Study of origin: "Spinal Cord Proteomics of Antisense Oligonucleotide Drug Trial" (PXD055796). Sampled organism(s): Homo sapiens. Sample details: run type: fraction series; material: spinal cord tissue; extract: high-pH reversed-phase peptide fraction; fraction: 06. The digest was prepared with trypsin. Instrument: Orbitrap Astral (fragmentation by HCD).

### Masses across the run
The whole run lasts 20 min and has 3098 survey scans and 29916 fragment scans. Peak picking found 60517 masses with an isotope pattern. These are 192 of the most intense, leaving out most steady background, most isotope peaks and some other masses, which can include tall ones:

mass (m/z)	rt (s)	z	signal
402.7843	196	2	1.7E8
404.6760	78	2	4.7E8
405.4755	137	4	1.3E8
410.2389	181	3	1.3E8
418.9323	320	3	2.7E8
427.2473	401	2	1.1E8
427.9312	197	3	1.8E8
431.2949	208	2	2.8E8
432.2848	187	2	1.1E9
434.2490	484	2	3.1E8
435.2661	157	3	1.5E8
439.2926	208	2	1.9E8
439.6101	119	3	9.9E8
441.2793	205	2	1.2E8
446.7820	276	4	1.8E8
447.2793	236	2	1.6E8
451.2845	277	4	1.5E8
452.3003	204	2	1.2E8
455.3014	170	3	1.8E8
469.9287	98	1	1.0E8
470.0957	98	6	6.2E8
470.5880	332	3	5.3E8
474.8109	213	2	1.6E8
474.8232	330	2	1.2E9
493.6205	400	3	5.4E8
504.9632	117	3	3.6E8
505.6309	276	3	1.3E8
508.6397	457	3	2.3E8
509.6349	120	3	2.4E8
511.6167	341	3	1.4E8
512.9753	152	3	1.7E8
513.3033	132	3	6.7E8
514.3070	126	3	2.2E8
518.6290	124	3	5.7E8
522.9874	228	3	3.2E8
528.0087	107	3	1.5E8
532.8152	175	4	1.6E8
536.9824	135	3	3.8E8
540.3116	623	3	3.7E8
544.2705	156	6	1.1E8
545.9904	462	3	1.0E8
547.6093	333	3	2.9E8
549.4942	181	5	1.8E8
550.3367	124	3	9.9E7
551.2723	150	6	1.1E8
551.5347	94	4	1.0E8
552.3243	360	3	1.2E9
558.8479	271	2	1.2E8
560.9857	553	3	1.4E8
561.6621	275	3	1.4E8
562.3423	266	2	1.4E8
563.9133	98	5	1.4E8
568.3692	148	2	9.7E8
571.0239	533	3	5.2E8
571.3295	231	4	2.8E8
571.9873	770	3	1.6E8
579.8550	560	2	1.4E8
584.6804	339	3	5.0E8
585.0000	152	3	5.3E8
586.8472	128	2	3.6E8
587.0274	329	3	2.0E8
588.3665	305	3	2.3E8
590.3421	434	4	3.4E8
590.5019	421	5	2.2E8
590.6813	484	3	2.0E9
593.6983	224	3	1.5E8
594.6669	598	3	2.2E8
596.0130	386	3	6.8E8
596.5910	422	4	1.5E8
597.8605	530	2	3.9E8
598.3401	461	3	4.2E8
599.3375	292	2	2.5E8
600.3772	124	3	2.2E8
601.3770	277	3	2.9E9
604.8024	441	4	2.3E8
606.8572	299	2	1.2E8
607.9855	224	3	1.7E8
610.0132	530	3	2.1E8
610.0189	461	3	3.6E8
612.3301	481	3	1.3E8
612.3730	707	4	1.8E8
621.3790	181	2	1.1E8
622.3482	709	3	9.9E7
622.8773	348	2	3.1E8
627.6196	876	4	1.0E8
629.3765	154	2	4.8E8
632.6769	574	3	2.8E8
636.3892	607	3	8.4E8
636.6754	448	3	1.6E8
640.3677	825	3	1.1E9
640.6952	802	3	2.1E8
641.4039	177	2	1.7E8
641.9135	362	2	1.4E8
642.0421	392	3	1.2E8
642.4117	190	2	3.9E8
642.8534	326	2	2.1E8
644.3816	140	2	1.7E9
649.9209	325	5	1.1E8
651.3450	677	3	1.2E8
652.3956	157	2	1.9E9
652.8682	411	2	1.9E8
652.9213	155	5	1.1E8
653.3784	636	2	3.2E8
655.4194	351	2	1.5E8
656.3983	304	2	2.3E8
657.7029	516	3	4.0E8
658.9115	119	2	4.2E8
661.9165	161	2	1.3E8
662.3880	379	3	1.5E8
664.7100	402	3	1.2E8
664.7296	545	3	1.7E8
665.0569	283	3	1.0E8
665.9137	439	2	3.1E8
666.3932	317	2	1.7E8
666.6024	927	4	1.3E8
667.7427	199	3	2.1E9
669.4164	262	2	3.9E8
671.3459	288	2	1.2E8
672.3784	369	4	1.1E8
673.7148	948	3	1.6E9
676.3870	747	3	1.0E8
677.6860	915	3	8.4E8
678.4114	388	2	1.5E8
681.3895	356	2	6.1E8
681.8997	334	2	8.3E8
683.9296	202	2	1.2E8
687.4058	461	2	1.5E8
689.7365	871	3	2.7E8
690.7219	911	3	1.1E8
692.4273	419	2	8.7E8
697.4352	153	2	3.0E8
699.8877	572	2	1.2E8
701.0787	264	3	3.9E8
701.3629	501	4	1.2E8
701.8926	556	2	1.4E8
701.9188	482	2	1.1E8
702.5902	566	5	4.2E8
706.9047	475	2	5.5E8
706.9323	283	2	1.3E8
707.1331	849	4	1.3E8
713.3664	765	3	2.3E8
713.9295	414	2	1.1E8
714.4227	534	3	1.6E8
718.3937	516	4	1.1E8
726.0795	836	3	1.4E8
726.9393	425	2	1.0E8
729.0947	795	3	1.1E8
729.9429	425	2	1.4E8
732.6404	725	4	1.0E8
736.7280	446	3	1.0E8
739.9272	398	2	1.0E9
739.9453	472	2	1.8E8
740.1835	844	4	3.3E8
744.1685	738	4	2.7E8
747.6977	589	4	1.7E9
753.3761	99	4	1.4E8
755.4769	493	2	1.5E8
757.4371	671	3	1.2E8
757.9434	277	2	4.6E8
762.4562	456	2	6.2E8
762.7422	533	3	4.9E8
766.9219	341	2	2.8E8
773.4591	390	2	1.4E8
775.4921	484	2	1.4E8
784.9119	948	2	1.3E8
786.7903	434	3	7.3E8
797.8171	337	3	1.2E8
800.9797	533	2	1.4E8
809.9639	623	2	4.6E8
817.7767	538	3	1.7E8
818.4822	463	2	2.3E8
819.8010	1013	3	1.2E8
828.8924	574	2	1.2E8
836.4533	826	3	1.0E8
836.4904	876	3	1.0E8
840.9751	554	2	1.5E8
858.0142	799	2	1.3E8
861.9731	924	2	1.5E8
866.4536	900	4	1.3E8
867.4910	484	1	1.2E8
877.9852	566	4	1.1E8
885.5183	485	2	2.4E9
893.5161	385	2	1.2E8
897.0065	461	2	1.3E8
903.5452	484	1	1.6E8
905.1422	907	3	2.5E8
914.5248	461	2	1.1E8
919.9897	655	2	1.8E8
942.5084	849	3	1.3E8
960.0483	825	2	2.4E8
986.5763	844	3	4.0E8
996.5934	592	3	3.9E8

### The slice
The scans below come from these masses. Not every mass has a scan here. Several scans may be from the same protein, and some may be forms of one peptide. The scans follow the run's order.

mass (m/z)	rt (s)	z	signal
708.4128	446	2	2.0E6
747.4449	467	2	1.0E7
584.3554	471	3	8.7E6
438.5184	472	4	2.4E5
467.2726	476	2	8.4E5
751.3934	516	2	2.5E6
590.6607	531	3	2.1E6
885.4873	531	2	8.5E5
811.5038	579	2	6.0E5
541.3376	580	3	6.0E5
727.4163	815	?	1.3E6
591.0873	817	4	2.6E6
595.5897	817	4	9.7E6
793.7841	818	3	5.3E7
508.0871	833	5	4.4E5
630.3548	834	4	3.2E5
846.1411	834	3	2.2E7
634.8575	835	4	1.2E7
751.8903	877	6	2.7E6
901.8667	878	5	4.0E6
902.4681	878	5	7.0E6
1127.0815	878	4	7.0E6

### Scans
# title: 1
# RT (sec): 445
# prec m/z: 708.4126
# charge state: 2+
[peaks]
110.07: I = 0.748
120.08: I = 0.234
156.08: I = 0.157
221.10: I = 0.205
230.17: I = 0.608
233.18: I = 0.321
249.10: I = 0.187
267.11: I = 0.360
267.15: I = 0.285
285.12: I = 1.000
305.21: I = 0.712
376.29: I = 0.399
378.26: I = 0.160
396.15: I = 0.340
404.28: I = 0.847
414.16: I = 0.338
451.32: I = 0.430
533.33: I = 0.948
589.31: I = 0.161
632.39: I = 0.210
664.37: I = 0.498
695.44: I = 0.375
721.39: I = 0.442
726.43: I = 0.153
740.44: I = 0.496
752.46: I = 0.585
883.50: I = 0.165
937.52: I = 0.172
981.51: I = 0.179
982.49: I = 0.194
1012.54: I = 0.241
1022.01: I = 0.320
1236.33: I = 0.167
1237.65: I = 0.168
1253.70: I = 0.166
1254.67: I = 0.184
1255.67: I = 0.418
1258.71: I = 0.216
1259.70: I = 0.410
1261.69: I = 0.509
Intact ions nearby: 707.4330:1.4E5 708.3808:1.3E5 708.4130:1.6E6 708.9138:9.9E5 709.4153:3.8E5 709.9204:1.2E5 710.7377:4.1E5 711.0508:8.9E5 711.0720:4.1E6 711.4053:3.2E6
Fragment assignments: 120.08 = imm(F), 305.21 = intact tag, 376.29 = a1, 404.28 = b1, 451.32 = y1, 533.33 = b2, 664.37 = b3, 695.44 = y3, 721.39 = b4, 752.46 = y4, 883.50 = y5, 1012.54 = y6
Hits:
- [TMTpro]-VEMGPFK[TMTpro]	0.98
From: Cullin-associated NEDD8-dissociated protein 1 (CAND1, Q86VP6) (or a close relative)

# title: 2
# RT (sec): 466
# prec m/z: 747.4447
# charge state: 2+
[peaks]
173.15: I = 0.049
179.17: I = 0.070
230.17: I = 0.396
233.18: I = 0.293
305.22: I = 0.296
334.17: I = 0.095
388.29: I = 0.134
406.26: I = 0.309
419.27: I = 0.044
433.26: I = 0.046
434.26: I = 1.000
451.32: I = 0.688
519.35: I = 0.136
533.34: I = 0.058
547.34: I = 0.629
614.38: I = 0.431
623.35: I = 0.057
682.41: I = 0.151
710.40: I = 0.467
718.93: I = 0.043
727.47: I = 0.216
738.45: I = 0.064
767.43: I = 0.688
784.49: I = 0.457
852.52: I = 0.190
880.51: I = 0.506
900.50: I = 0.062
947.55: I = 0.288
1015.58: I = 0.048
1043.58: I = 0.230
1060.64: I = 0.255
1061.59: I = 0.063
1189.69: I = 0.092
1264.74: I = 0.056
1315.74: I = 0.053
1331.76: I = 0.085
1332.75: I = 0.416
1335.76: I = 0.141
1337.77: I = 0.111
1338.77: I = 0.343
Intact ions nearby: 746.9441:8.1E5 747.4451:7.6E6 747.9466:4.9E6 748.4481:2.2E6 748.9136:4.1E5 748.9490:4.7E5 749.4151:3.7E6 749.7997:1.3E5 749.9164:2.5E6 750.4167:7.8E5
Fragment assignments: 305.22 = intact tag, 334.17 = internal-LYG, 406.26 = a1, 434.26 = b1, 451.32 = y1, 519.35 = a2, 547.34 = b2, 614.38 = y2, 682.41 = a3, 710.40 = b3, 727.47 = y3, 738.45 = prec-H2O(2+), 767.43 = b4, 784.49 = y4, 852.52 = a5, 880.51 = b5, 947.55 = y5, 1015.58 = a6, 1043.58 = b6, 1060.64 = y6
Hits:
- [TMTpro]-ELYGLYK[TMTpro]	0.99
From: Acyl-CoA-binding domain-containing protein 7 (ACBD7, Q8N6N7)

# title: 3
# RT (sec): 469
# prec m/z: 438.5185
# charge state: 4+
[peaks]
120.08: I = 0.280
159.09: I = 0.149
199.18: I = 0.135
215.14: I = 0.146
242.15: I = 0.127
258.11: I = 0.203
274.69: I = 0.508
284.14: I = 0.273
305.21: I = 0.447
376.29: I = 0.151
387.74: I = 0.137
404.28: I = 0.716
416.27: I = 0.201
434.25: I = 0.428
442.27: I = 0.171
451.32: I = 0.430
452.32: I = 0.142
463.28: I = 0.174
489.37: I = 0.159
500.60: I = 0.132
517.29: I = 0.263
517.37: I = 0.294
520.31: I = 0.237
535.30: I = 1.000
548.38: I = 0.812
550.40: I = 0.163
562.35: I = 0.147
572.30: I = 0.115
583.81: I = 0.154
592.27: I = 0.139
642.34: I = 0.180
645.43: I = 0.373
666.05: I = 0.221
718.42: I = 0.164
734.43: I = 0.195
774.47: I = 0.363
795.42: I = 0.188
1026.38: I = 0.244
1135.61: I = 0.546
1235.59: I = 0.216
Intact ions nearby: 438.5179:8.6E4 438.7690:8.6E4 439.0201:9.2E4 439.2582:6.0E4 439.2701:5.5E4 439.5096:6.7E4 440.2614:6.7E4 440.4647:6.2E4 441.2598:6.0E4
Fragment assignments: 274.69 = y2(2+), 305.21 = intact tag, 376.29 = a1, 404.28 = b1, 434.25 = prec-NH3(4+), 451.32 = y1, 489.37 = a2, 517.37 = b2, 548.38 = y2, 645.43 = b3, 774.47 = b4
Hits:
- [TMTpro]-VLQEITSQPK[TMTpro]	0.99
From: Cullin-associated NEDD8-dissociated protein 1 (CAND1, Q86VP6)

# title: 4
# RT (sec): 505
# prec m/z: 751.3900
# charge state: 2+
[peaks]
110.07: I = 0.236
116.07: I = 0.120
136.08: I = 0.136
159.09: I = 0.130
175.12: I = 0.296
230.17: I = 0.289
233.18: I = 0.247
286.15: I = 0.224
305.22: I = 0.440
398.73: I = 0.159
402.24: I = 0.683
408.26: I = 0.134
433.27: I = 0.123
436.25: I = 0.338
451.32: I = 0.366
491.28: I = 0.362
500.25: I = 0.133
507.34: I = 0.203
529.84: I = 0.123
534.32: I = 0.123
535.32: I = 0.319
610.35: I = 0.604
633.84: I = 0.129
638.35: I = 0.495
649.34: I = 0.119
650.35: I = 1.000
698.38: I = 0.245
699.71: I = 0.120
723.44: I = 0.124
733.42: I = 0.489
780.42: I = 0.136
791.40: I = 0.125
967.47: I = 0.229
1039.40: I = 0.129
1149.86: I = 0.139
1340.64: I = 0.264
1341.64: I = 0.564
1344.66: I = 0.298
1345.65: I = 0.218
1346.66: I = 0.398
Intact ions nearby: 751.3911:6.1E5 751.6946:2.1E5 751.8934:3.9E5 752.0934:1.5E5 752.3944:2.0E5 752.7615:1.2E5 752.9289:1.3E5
Fragment assignments: 136.08 = imm(Y), 159.09 = imm(W), 175.12 = y1, 286.15 = y3-NH3, 402.24 = y4, 408.26 = a1, 436.25 = b1, 500.25 = y5-NH3, 535.32 = b2, 698.38 = b3, 967.47 = y8
Hits:
- [TMTpro]-MVYWTDVAGR	0.99
From: Nidogen-2 (NID2, Q14112)

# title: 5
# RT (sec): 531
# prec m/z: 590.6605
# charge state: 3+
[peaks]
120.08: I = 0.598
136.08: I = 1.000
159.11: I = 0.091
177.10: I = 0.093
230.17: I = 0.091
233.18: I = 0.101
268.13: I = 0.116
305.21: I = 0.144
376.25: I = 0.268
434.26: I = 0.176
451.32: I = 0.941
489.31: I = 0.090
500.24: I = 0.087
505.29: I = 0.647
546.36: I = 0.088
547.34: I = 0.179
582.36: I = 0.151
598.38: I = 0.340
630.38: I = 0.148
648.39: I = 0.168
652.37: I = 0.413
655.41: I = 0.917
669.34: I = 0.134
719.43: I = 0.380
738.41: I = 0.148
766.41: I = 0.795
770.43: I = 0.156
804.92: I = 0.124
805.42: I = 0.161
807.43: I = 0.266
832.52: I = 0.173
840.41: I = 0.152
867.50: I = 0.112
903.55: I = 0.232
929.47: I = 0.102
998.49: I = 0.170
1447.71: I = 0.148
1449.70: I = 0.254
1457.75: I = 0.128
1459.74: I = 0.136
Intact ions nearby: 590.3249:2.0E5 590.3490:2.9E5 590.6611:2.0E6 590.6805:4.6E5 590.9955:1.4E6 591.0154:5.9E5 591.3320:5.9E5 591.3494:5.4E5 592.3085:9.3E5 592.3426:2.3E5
Fragment assignments: 120.08 = imm(F), 136.08 = imm(Y), 305.21 = intact tag, 376.25 = b1, 451.32 = y1, 505.29 = b2, 598.38 = y2, 652.37 = b3, 655.41 = y3, 738.41 = a4, 766.41 = b4, 929.47 = b5, 998.49 = b6-H2O
Hits:
- [TMTpro]-AEFNYSVGFK[TMTpro]	0.99
From: Amyloid beta A4 precursor protein-binding family B member 1-interacting protein (APBB1IP, Q7Z5R6)
Likely co-fragmented peptide: [TMTpro]-EITALAPSTMK[TMTpro] (3+, m/z 590.68): 547.34 = b2, 582.36 = y2, 648.39 = b3, 719.43 = b4, 867.50 = y5, 903.55 = b6

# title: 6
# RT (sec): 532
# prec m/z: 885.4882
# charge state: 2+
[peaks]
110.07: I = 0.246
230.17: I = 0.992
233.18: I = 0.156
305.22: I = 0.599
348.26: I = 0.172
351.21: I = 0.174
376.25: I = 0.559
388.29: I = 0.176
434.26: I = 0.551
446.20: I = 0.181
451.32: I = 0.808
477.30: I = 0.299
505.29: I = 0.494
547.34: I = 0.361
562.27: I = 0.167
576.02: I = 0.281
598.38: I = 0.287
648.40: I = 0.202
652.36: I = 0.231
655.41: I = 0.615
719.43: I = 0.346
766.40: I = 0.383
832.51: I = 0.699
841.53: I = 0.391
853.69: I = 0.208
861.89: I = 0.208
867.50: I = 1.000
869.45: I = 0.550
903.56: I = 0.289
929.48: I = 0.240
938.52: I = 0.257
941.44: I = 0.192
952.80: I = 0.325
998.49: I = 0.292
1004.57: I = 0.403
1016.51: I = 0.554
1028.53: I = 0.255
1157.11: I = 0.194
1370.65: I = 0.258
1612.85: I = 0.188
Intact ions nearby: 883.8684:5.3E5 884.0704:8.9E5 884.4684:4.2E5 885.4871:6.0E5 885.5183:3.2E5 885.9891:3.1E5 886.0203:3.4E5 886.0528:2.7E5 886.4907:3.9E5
Same neutral mass as scan 5, in a different charge state and at about the same time. Shared peaks include that scan's b1, b2, b3, b4, b5, y1, y2 and y3.
Fragment assignments: 305.22 = intact tag, 348.26 = a1, 376.25 = b1, 451.32 = y1, 477.30 = a2, 505.29 = b2, 598.38 = y2, 652.36 = b3, 655.41 = y3, 766.40 = b4, 929.48 = b5, 998.49 = b6-H2O, 1004.57 = y6, 1016.51 = b6
Hits:
- [TMTpro]-AEFNYSVGFK[TMTpro]	0.99
From: Amyloid beta A4 precursor protein-binding family B member 1-interacting protein (APBB1IP, Q7Z5R6)

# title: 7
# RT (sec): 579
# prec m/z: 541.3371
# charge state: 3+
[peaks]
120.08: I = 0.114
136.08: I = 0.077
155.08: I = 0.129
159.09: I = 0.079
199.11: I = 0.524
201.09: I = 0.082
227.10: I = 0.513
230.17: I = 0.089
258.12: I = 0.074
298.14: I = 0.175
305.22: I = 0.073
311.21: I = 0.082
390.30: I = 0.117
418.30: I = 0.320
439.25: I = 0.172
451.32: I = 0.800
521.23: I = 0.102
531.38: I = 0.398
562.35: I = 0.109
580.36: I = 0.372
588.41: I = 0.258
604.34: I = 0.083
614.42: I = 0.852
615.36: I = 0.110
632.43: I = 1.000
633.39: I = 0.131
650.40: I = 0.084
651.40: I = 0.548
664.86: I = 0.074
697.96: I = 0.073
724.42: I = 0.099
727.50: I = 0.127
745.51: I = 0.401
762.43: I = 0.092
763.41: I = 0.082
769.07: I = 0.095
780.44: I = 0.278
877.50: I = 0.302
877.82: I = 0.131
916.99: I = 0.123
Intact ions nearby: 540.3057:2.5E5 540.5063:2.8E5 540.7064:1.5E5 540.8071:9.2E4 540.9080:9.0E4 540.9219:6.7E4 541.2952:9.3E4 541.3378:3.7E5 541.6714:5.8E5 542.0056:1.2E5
Fragment assignments: 199.11 = internal-PE-CO, 201.09 = internal-EA, 227.10 = internal-PE, 298.14 = internal-PEA, 390.30 = a1, 418.30 = b1, 439.25 = y5(2+), 451.32 = y1, 531.38 = b2, 562.35 = y2-H2O, 580.36 = y2, 614.42 = b3-H2O, 632.43 = b3, 633.39 = y3-H2O, 651.40 = y3, 727.50 = b4-H2O, 745.51 = b4, 762.43 = y4-H2O, 763.41 = y4-NH3, 780.44 = y4, 877.50 = y5
Hits:
- [TMTpro]-LLTIPEAEK[TMTpro]	0.99
From: Cullin-associated NEDD8-dissociated protein 1 (CAND1, Q86VP6)

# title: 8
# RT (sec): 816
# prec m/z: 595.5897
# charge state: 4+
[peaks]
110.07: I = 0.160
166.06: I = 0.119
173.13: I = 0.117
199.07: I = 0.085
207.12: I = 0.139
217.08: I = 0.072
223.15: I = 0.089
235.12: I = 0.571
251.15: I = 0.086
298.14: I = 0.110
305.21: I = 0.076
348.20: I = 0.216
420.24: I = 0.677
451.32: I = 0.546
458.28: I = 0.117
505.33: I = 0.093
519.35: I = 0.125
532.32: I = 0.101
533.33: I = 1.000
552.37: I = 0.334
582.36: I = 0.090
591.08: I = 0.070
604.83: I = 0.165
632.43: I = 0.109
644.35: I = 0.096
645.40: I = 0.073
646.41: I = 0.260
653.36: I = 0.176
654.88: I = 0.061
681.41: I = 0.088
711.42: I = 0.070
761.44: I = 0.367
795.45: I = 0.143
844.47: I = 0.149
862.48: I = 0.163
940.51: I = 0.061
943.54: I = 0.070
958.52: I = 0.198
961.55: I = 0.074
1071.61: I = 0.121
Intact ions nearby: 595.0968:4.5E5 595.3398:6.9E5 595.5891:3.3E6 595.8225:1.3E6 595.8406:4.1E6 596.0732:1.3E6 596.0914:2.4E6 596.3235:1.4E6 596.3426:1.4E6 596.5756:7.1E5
Fragment assignments: 110.07 = imm(H), 199.07 = internal-DT-H2O, 207.12 = internal-PH-CO, 217.08 = internal-DT, 223.15 = internal-HL-CO, 235.12 = internal-PH, 251.15 = internal-HL, 305.21 = intact tag, 348.20 = internal-LPH, 420.24 = b1, 451.32 = y1, 505.33 = a2, 533.33 = b2, 552.37 = y2, 591.08 = prec-H2O(4+), 604.83 = y7(2+), 644.35 = y8-H2O(2+), 646.41 = b3, 653.36 = y8(2+), 654.88 = b9(2+), 681.41 = y3, 711.42 = b10(2+), 761.44 = b4, 795.45 = y4, 844.47 = b5-H2O, 862.48 = b5, 940.51 = y5-H2O, 943.54 = b6-H2O, 958.52 = y5, 961.55 = b6, 1071.61 = y6
Hits:
- [TMTpro]-DLLDTVLPHLYNETK[TMTpro]	0.99
From: Cullin-associated NEDD8-dissociated protein 1 (CAND1, Q86VP6)

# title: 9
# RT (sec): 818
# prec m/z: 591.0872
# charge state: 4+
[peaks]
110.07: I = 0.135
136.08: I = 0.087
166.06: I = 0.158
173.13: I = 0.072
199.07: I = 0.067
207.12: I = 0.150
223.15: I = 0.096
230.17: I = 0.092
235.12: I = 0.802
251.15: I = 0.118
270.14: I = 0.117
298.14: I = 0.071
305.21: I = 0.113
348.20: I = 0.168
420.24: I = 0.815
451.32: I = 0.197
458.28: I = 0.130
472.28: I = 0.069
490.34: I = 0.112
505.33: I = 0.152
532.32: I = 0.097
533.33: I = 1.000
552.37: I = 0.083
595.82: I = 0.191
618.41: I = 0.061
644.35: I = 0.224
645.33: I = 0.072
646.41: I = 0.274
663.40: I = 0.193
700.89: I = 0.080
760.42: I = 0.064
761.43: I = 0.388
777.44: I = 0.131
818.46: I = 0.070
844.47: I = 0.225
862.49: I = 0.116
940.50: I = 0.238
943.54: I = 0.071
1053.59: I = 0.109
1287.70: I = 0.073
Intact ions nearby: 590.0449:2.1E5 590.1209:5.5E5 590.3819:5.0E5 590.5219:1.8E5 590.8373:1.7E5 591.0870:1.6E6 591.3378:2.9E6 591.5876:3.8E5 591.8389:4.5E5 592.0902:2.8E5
Compared with scan 8, the neutral mass is about 18.01 Da lighter. The peaks in common include that scan's b1, b2, b3, b4, b5, y1 and y2. Moved by the same mass, divided by the ion's charge: that scan's y3 to 663.40, y4 to 777.44, y5 to 940.50, y6 to 1053.59, y7(2+) to 595.82.
Fragment assignments: 110.07 = imm(H), 136.08 = imm(Y), 207.12 = internal-PH-CO, 223.15 = internal-HL-CO, 235.12 = internal-PH, 251.15 = internal-HL, 305.21 = intact tag, 348.20 = internal-LPH, 420.24 = b1, 451.32 = y1, 505.33 = a2, 533.33 = b2, 552.37 = y2, 595.82 = y7(2+), 618.41 = a3, 644.35 = y8(2+), 646.41 = b3, 663.40 = y3, 700.89 = y9(2+), 760.42 = y4-NH3, 761.43 = b4, 777.44 = y4, 844.47 = b5-H2O, 862.49 = b5, 940.50 = y5, 943.54 = b6-H2O, 1053.59 = y6, 1287.70 = y8
Hits:
- [TMTpro]-DLLDTVLPHLYNE[Dehydrated]TK[TMTpro]	0.75
- [TMTpro]-DLLDTVLPHLYNET[Dehydrated]K[TMTpro]	0.15
From: Cullin-associated NEDD8-dissociated protein 1 (CAND1, Q86VP6)

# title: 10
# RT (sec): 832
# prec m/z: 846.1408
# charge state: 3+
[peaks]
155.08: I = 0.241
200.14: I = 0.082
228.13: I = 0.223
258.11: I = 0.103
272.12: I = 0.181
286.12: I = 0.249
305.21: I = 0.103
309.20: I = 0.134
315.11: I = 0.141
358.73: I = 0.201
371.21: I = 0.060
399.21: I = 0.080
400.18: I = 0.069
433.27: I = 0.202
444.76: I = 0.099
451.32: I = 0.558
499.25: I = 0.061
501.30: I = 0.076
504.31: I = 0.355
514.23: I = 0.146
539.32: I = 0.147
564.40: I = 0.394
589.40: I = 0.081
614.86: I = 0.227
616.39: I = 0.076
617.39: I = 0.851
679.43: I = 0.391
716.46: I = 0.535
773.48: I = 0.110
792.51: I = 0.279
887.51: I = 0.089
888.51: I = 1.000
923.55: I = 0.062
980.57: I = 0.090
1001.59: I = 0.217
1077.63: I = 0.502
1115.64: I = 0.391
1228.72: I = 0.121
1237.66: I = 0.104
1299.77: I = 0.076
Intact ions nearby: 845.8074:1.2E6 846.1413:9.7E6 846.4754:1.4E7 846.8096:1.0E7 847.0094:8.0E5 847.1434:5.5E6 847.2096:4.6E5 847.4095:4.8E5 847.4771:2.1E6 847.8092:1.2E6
Fragment assignments: 155.08 = internal-PG, 200.14 = internal-IN-CO, 228.13 = internal-IN, 272.12 = internal-VGD, 286.12 = internal-PGM, 305.21 = intact tag, 315.11 = internal-C[Carbamidomethyl]PG, 399.21 = internal-PGML, 400.18 = internal-GDIN, 433.27 = b1, 451.32 = y1, 504.31 = b2, 514.23 = internal-PGMLD, 539.32 = y7(2+), 564.40 = y2, 589.40 = a3, 617.39 = b3, 679.43 = y3, 716.46 = b4, 773.48 = b5, 792.51 = y4, 888.51 = b6, 923.55 = y5, 980.57 = y6, 1001.59 = b7, 1077.63 = y7, 1115.64 = b8, 1228.72 = b9, 1237.66 = y8, 1299.77 = b10
Hits:
- [TMTpro]-QAIVGDINIAC[Carbamidomethyl]PGMLDLK[TMTpro]	0.99
From: Acyl-CoA-binding domain-containing protein 7 (ACBD7, Q8N6N7)

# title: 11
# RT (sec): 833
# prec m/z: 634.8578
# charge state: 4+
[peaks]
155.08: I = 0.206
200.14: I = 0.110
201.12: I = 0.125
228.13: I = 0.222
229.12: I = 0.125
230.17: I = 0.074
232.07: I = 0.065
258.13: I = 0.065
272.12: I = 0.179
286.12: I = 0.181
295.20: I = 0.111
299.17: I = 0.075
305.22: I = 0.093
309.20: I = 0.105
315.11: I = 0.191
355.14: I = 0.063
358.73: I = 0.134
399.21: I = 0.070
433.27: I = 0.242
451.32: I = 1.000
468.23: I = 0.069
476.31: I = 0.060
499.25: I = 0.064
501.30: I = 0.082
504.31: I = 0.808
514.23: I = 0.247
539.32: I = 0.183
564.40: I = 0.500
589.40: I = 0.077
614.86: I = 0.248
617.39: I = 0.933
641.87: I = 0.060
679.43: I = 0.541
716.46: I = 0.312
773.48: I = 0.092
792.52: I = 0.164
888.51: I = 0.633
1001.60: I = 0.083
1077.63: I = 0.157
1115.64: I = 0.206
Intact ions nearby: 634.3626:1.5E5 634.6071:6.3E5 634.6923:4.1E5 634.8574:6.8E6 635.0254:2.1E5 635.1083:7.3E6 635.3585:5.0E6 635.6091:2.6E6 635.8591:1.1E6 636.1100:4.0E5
Same neutral mass as scan 10, in a different charge state and at about the same time. Shared peaks include that scan's b7, b8, y1, y2, y3, y4, y7 and y7(2+).
Fragment assignments: 155.08 = internal-PG, 200.14 = internal-IN-CO, 201.12 = internal-DI-CO, 228.13 = internal-IN, 229.12 = internal-DI, 232.07 = internal-AC[Carbamidomethyl], 272.12 = internal-VGD, 286.12 = internal-PGM, 299.17 = internal-NIA, 305.22 = intact tag, 315.11 = internal-C[Carbamidomethyl]PG, 399.21 = internal-PGML, 433.27 = b1, 451.32 = y1, 476.31 = a2, 504.31 = b2, 514.23 = internal-PGMLD, 539.32 = y7(2+), 564.40 = y2, 589.40 = a3, 617.39 = b3, 679.43 = y3, 716.46 = b4, 773.48 = b5, 792.52 = y4, 888.51 = b6, 1001.60 = b7, 1077.63 = y7, 1115.64 = b8
Hits:
- [TMTpro]-QAIVGDINIAC[Carbamidomethyl]PGMLDLK[TMTpro]	0.99
From: Acyl-CoA-binding domain-containing protein 7 (ACBD7, Q8N6N7)

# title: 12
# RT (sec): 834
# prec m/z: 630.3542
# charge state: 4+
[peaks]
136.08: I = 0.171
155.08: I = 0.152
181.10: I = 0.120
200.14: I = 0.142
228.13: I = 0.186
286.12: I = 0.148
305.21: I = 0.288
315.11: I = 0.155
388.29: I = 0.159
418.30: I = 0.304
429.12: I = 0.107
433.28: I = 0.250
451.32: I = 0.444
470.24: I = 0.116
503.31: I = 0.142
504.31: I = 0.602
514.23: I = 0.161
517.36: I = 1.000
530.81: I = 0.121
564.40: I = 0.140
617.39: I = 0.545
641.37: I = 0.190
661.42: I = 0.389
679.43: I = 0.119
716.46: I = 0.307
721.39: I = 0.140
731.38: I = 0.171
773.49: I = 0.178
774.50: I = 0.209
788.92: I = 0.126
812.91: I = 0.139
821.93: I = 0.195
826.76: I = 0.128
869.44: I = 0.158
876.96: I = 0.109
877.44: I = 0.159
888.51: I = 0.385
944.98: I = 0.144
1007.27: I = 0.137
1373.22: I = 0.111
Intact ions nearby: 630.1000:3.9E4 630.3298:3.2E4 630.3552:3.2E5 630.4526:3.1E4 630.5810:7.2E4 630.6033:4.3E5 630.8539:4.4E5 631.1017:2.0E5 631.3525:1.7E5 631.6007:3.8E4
Against scan 10, the neutral mass is about 18.01 Da lighter. Shared peaks include that scan's b1, b2, b3, b4, b5, b6, y1 and y2. Moved by the same mass: scan 10's y3 to 661.42, y4 to 774.50.
Fragment assignments: 286.12 = internal-PGM, 305.21 = intact tag, 315.11 = internal-C[Carbamidomethyl]PG, 433.28 = b1, 451.32 = y1, 504.31 = b2, 564.40 = y2, 617.39 = b3, 661.42 = y3, 716.46 = b4, 773.49 = b5, 774.50 = y4, 888.51 = b6
Hits:
- [TMTpro]-QAIVGDINIAC[Carbamidomethyl]PGMLD[Dehydrated]LK[TMTpro]	0.90
From: Acyl-CoA-binding domain-containing protein 7 (ACBD7, Q8N6N7)

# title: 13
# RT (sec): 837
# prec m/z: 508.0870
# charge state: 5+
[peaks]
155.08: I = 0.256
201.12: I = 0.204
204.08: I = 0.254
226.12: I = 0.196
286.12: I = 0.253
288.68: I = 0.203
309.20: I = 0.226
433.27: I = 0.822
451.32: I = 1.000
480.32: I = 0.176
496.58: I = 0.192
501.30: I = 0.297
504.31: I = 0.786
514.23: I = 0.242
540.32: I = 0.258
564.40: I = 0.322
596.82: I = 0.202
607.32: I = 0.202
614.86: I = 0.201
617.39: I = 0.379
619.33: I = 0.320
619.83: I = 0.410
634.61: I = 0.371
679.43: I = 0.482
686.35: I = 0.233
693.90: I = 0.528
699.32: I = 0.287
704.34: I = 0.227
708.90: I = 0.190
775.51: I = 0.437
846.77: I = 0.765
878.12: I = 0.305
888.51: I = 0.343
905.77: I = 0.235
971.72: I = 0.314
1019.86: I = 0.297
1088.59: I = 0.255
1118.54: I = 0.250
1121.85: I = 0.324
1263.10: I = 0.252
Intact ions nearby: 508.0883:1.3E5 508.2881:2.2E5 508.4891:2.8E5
The same neutral mass as scan 10, at another charge and at about the same time. The peaks in common include scan 10's b1, b2, b3, b6, y1, y2 and y3.
Fragment assignments: 286.12 = internal-PGM, 433.27 = b1, 451.32 = y1, 504.31 = b2, 514.23 = internal-PGMLD, 564.40 = y2, 617.39 = b3, 619.33 = y8(2+), 619.83 = y8(2+) 13C, 679.43 = y3, 888.51 = b6
Hits:
- [TMTpro]-QAIVGDINIAC[Carbamidomethyl]PGMLDLK[TMTpro]	0.90
From: Acyl-CoA-binding domain-containing protein 7 (ACBD7, Q8N6N7)

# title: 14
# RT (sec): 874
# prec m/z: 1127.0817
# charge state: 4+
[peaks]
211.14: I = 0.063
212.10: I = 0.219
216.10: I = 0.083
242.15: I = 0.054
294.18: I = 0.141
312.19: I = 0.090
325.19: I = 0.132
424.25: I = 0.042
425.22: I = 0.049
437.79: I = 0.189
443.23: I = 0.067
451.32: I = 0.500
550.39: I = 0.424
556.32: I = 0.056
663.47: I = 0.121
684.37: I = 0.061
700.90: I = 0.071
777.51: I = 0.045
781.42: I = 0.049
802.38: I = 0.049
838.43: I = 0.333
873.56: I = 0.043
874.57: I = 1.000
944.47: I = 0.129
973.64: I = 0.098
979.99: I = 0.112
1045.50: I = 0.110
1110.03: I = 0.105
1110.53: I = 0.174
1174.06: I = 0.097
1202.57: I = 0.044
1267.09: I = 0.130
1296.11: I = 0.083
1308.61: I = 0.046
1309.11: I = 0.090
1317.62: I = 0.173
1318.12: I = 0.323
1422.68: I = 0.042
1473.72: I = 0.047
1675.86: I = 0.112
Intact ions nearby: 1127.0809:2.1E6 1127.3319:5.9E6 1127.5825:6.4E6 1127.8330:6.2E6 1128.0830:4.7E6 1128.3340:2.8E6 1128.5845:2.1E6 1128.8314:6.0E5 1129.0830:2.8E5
Fragment assignments: 211.14 = internal-PL, 212.10 = internal-PN, 216.10 = internal-QS, 242.15 = internal-LQ, 294.18 = internal-TPL-H2O, 312.19 = internal-TPL, 325.19 = internal-PVQ, 424.25 = internal-VPNI, 437.79 = y5(2+), 443.23 = internal-PLTM, 451.32 = y1, 550.39 = y2, 556.32 = internal-PLTML, 663.47 = y3, 684.37 = internal-PLTMLQ, 700.90 = b9(2+), 777.51 = y4, 838.43 = b11(2+), 874.57 = y5, 944.47 = b13(2+), 973.64 = y6, 979.99 = b14(2+), 1045.50 = b15(2+), 1110.03 = b16(2+), 1110.53 = b16(2+) 13C, 1174.06 = b17(2+), 1202.57 = b18(2+), 1267.09 = b19(2+), 1308.61 = b20-H2O(2+), 1309.11 = b20-NH3(2+), 1317.62 = b20(2+), 1318.12 = b20(2+) 13C, 1422.68 = b22(2+), 1675.86 = b11
Hits:
- [TMTpro]-QTRPVQSWLC[Carbamidomethyl]DPDAMEQGETPLTMLQSQVPNIVK[TMTpro]	0.99
From: Cullin-associated NEDD8-dissociated protein 1 (CAND1, Q86VP6)

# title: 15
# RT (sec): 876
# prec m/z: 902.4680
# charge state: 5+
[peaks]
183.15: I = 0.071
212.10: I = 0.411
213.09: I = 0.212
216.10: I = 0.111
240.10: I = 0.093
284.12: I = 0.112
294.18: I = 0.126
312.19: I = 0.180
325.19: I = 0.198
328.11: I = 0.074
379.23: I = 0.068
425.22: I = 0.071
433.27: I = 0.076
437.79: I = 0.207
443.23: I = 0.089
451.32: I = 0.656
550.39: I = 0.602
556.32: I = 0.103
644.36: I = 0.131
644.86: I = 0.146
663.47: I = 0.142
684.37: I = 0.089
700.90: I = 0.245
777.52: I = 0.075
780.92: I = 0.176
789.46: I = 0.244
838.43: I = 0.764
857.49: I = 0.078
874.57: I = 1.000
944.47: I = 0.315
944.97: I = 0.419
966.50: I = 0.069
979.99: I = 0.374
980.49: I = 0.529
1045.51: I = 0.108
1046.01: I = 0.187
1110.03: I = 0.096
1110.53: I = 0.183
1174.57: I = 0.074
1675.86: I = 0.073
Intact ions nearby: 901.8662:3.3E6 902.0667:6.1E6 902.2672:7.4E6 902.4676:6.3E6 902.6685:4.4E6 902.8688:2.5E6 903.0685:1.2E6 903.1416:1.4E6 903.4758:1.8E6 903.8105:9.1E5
Fragment assignments: 212.10 = internal-PN, 213.09 = internal-DP, 216.10 = internal-QS, 284.12 = internal-PDA, 294.18 = internal-TPL-H2O, 312.19 = internal-TPL, 325.19 = internal-PVQ, 328.11 = internal-DPD, 433.27 = b1, 437.79 = y5(2+), 443.23 = internal-PLTM, 451.32 = y1, 550.39 = y2, 556.32 = internal-PLTML, 644.36 = b8(2+), 644.86 = b8(2+) 13C, 663.47 = y3, 684.37 = internal-PLTMLQ, 700.90 = b9(2+), 777.52 = y4, 780.92 = b10(2+), 838.43 = b11(2+), 874.57 = y5, 944.47 = b13(2+), 944.97 = b13(2+) 13C, 979.99 = b14(2+), 980.49 = b14(2+) 13C, 1045.51 = b15(2+), 1046.01 = b15(2+) 13C, 1110.03 = b16(2+), 1110.53 = b16(2+) 13C, 1675.86 = b11
Hits:
- [TMTpro]-QTRPVQSWLC[Carbamidomethyl]DPDAMEQGETPLTMLQSQVPNIVK[TMTpro] via the M+3 peak	0.90
From: Cullin-associated NEDD8-dissociated protein 1 (CAND1, Q86VP6)

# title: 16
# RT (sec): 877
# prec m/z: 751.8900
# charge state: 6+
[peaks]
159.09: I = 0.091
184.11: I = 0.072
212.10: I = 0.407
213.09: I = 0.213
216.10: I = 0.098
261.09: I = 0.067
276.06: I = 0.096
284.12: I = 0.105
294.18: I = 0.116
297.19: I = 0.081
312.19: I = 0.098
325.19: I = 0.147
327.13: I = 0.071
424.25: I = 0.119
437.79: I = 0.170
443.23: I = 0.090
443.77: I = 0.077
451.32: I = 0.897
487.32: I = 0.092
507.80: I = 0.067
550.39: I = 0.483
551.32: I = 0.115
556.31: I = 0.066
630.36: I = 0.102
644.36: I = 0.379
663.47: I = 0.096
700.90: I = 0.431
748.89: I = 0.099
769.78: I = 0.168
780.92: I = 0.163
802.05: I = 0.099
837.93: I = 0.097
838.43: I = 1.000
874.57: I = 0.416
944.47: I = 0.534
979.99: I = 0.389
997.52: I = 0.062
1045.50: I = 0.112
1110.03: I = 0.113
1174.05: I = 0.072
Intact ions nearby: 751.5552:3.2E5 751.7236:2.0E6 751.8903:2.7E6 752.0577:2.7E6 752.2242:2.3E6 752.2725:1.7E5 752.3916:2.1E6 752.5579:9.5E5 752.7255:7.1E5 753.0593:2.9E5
Fragment assignments: 159.09 = imm(W), 184.11 = internal-PN-CO, 212.10 = internal-PN, 213.09 = internal-DP, 216.10 = internal-QS, 261.09 = internal-ME, 276.06 = internal-C[Carbamidomethyl]D, 284.12 = internal-PDA, 294.18 = internal-TPL-H2O, 312.19 = internal-TPL, 325.19 = internal-PVQ, 424.25 = internal-VPNI, 437.79 = y5(2+), 443.23 = internal-PLTM, 443.77 = b5(2+), 451.32 = y1, 487.32 = y6(2+), 507.80 = b6(2+), 550.39 = y2, 551.32 = b7(2+), 556.31 = internal-PLTML, 644.36 = b8(2+), 663.47 = y3, 700.90 = b9(2+), 748.89 = prec-NH3(6+), 780.92 = b10(2+), 838.43 = b11(2+), 874.57 = y5, 944.47 = b13(2+), 979.99 = b14(2+), 1045.50 = b15(2+), 1110.03 = b16(2+), 1174.05 = b17(2+)
Hits:
- [TMTpro]-QTRPVQSWLC[Carbamidomethyl]DPDAMEQGETPLTMLQSQVPNIVK[TMTpro] via the M+1 peak	0.98
From: Cullin-associated NEDD8-dissociated protein 1 (CAND1, Q86VP6)

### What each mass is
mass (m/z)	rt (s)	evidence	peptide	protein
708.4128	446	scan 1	[TMTpro]-VEMGPFK[TMTpro]	CAND1 (or a close relative)
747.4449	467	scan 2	[TMTpro]-ELYGLYK[TMTpro]	ACBD7
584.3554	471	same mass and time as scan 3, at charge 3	[TMTpro]-VLQEITSQPK[TMTpro]	CAND1
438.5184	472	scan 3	[TMTpro]-VLQEITSQPK[TMTpro]	CAND1
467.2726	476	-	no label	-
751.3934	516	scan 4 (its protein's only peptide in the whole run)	[TMTpro]-MVYWTDVAGR	NID2 (rests on one peptide)
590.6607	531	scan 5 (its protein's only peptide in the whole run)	[TMTpro]-AEFNYSVGFK[TMTpro]	APBB1IP (rests on one peptide)
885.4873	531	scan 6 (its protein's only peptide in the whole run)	[TMTpro]-AEFNYSVGFK[TMTpro]	APBB1IP (rests on one peptide)
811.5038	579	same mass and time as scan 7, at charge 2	[TMTpro]-LLTIPEAEK[TMTpro]	CAND1
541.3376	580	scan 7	[TMTpro]-LLTIPEAEK[TMTpro]	CAND1
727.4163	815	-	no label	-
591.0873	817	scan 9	[TMTpro]-DLLDTVLPHLYNE[Dehydrated]TK[TMTpro] (site uncertain)	CAND1
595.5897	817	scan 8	[TMTpro]-DLLDTVLPHLYNETK[TMTpro]	CAND1
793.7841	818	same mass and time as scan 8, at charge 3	[TMTpro]-DLLDTVLPHLYNETK[TMTpro]	CAND1
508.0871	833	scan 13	[TMTpro]-QAIVGDINIAC[Carbamidomethyl]PGMLDLK[TMTpro]	ACBD7
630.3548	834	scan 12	[TMTpro]-QAIVGDINIAC[Carbamidomethyl]PGMLD[Dehydrated]LK[TMTpro]	ACBD7
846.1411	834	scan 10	[TMTpro]-QAIVGDINIAC[Carbamidomethyl]PGMLDLK[TMTpro]	ACBD7
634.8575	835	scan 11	[TMTpro]-QAIVGDINIAC[Carbamidomethyl]PGMLDLK[TMTpro]	ACBD7
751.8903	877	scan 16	[TMTpro]-QTRPVQSWLC[Carbamidomethyl]DPDAMEQGETPLTMLQSQVPNIVK[TMTpro] via the M+1 peak	CAND1
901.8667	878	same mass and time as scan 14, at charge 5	[TMTpro]-QTRPVQSWLC[Carbamidomethyl]DPDAMEQGETPLTMLQSQVPNIVK[TMTpro]	CAND1
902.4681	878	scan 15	[TMTpro]-QTRPVQSWLC[Carbamidomethyl]DPDAMEQGETPLTMLQSQVPNIVK[TMTpro] via the M+3 peak	CAND1
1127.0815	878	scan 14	[TMTpro]-QTRPVQSWLC[Carbamidomethyl]DPDAMEQGETPLTMLQSQVPNIVK[TMTpro]	CAND1

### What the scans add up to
- Scans 1, 3, 7, 8, 9, 14, 15 and 16: 5 peptides of Cullin-associated NEDD8-dissociated protein 1 (CAND1, Q86VP6). These scans cover residues 404-437, 895-904, 1043-1057, 1066-1072 and 1183-1191 of its 1230 residues. 1 of the peptides could also come from a close relative.
- Scans 2, 10, 11, 12 and 13: 2 peptides of Acyl-CoA-binding domain-containing protein 7 (ACBD7, Q8N6N7). These scans cover residues 28-52 of its 88 residues.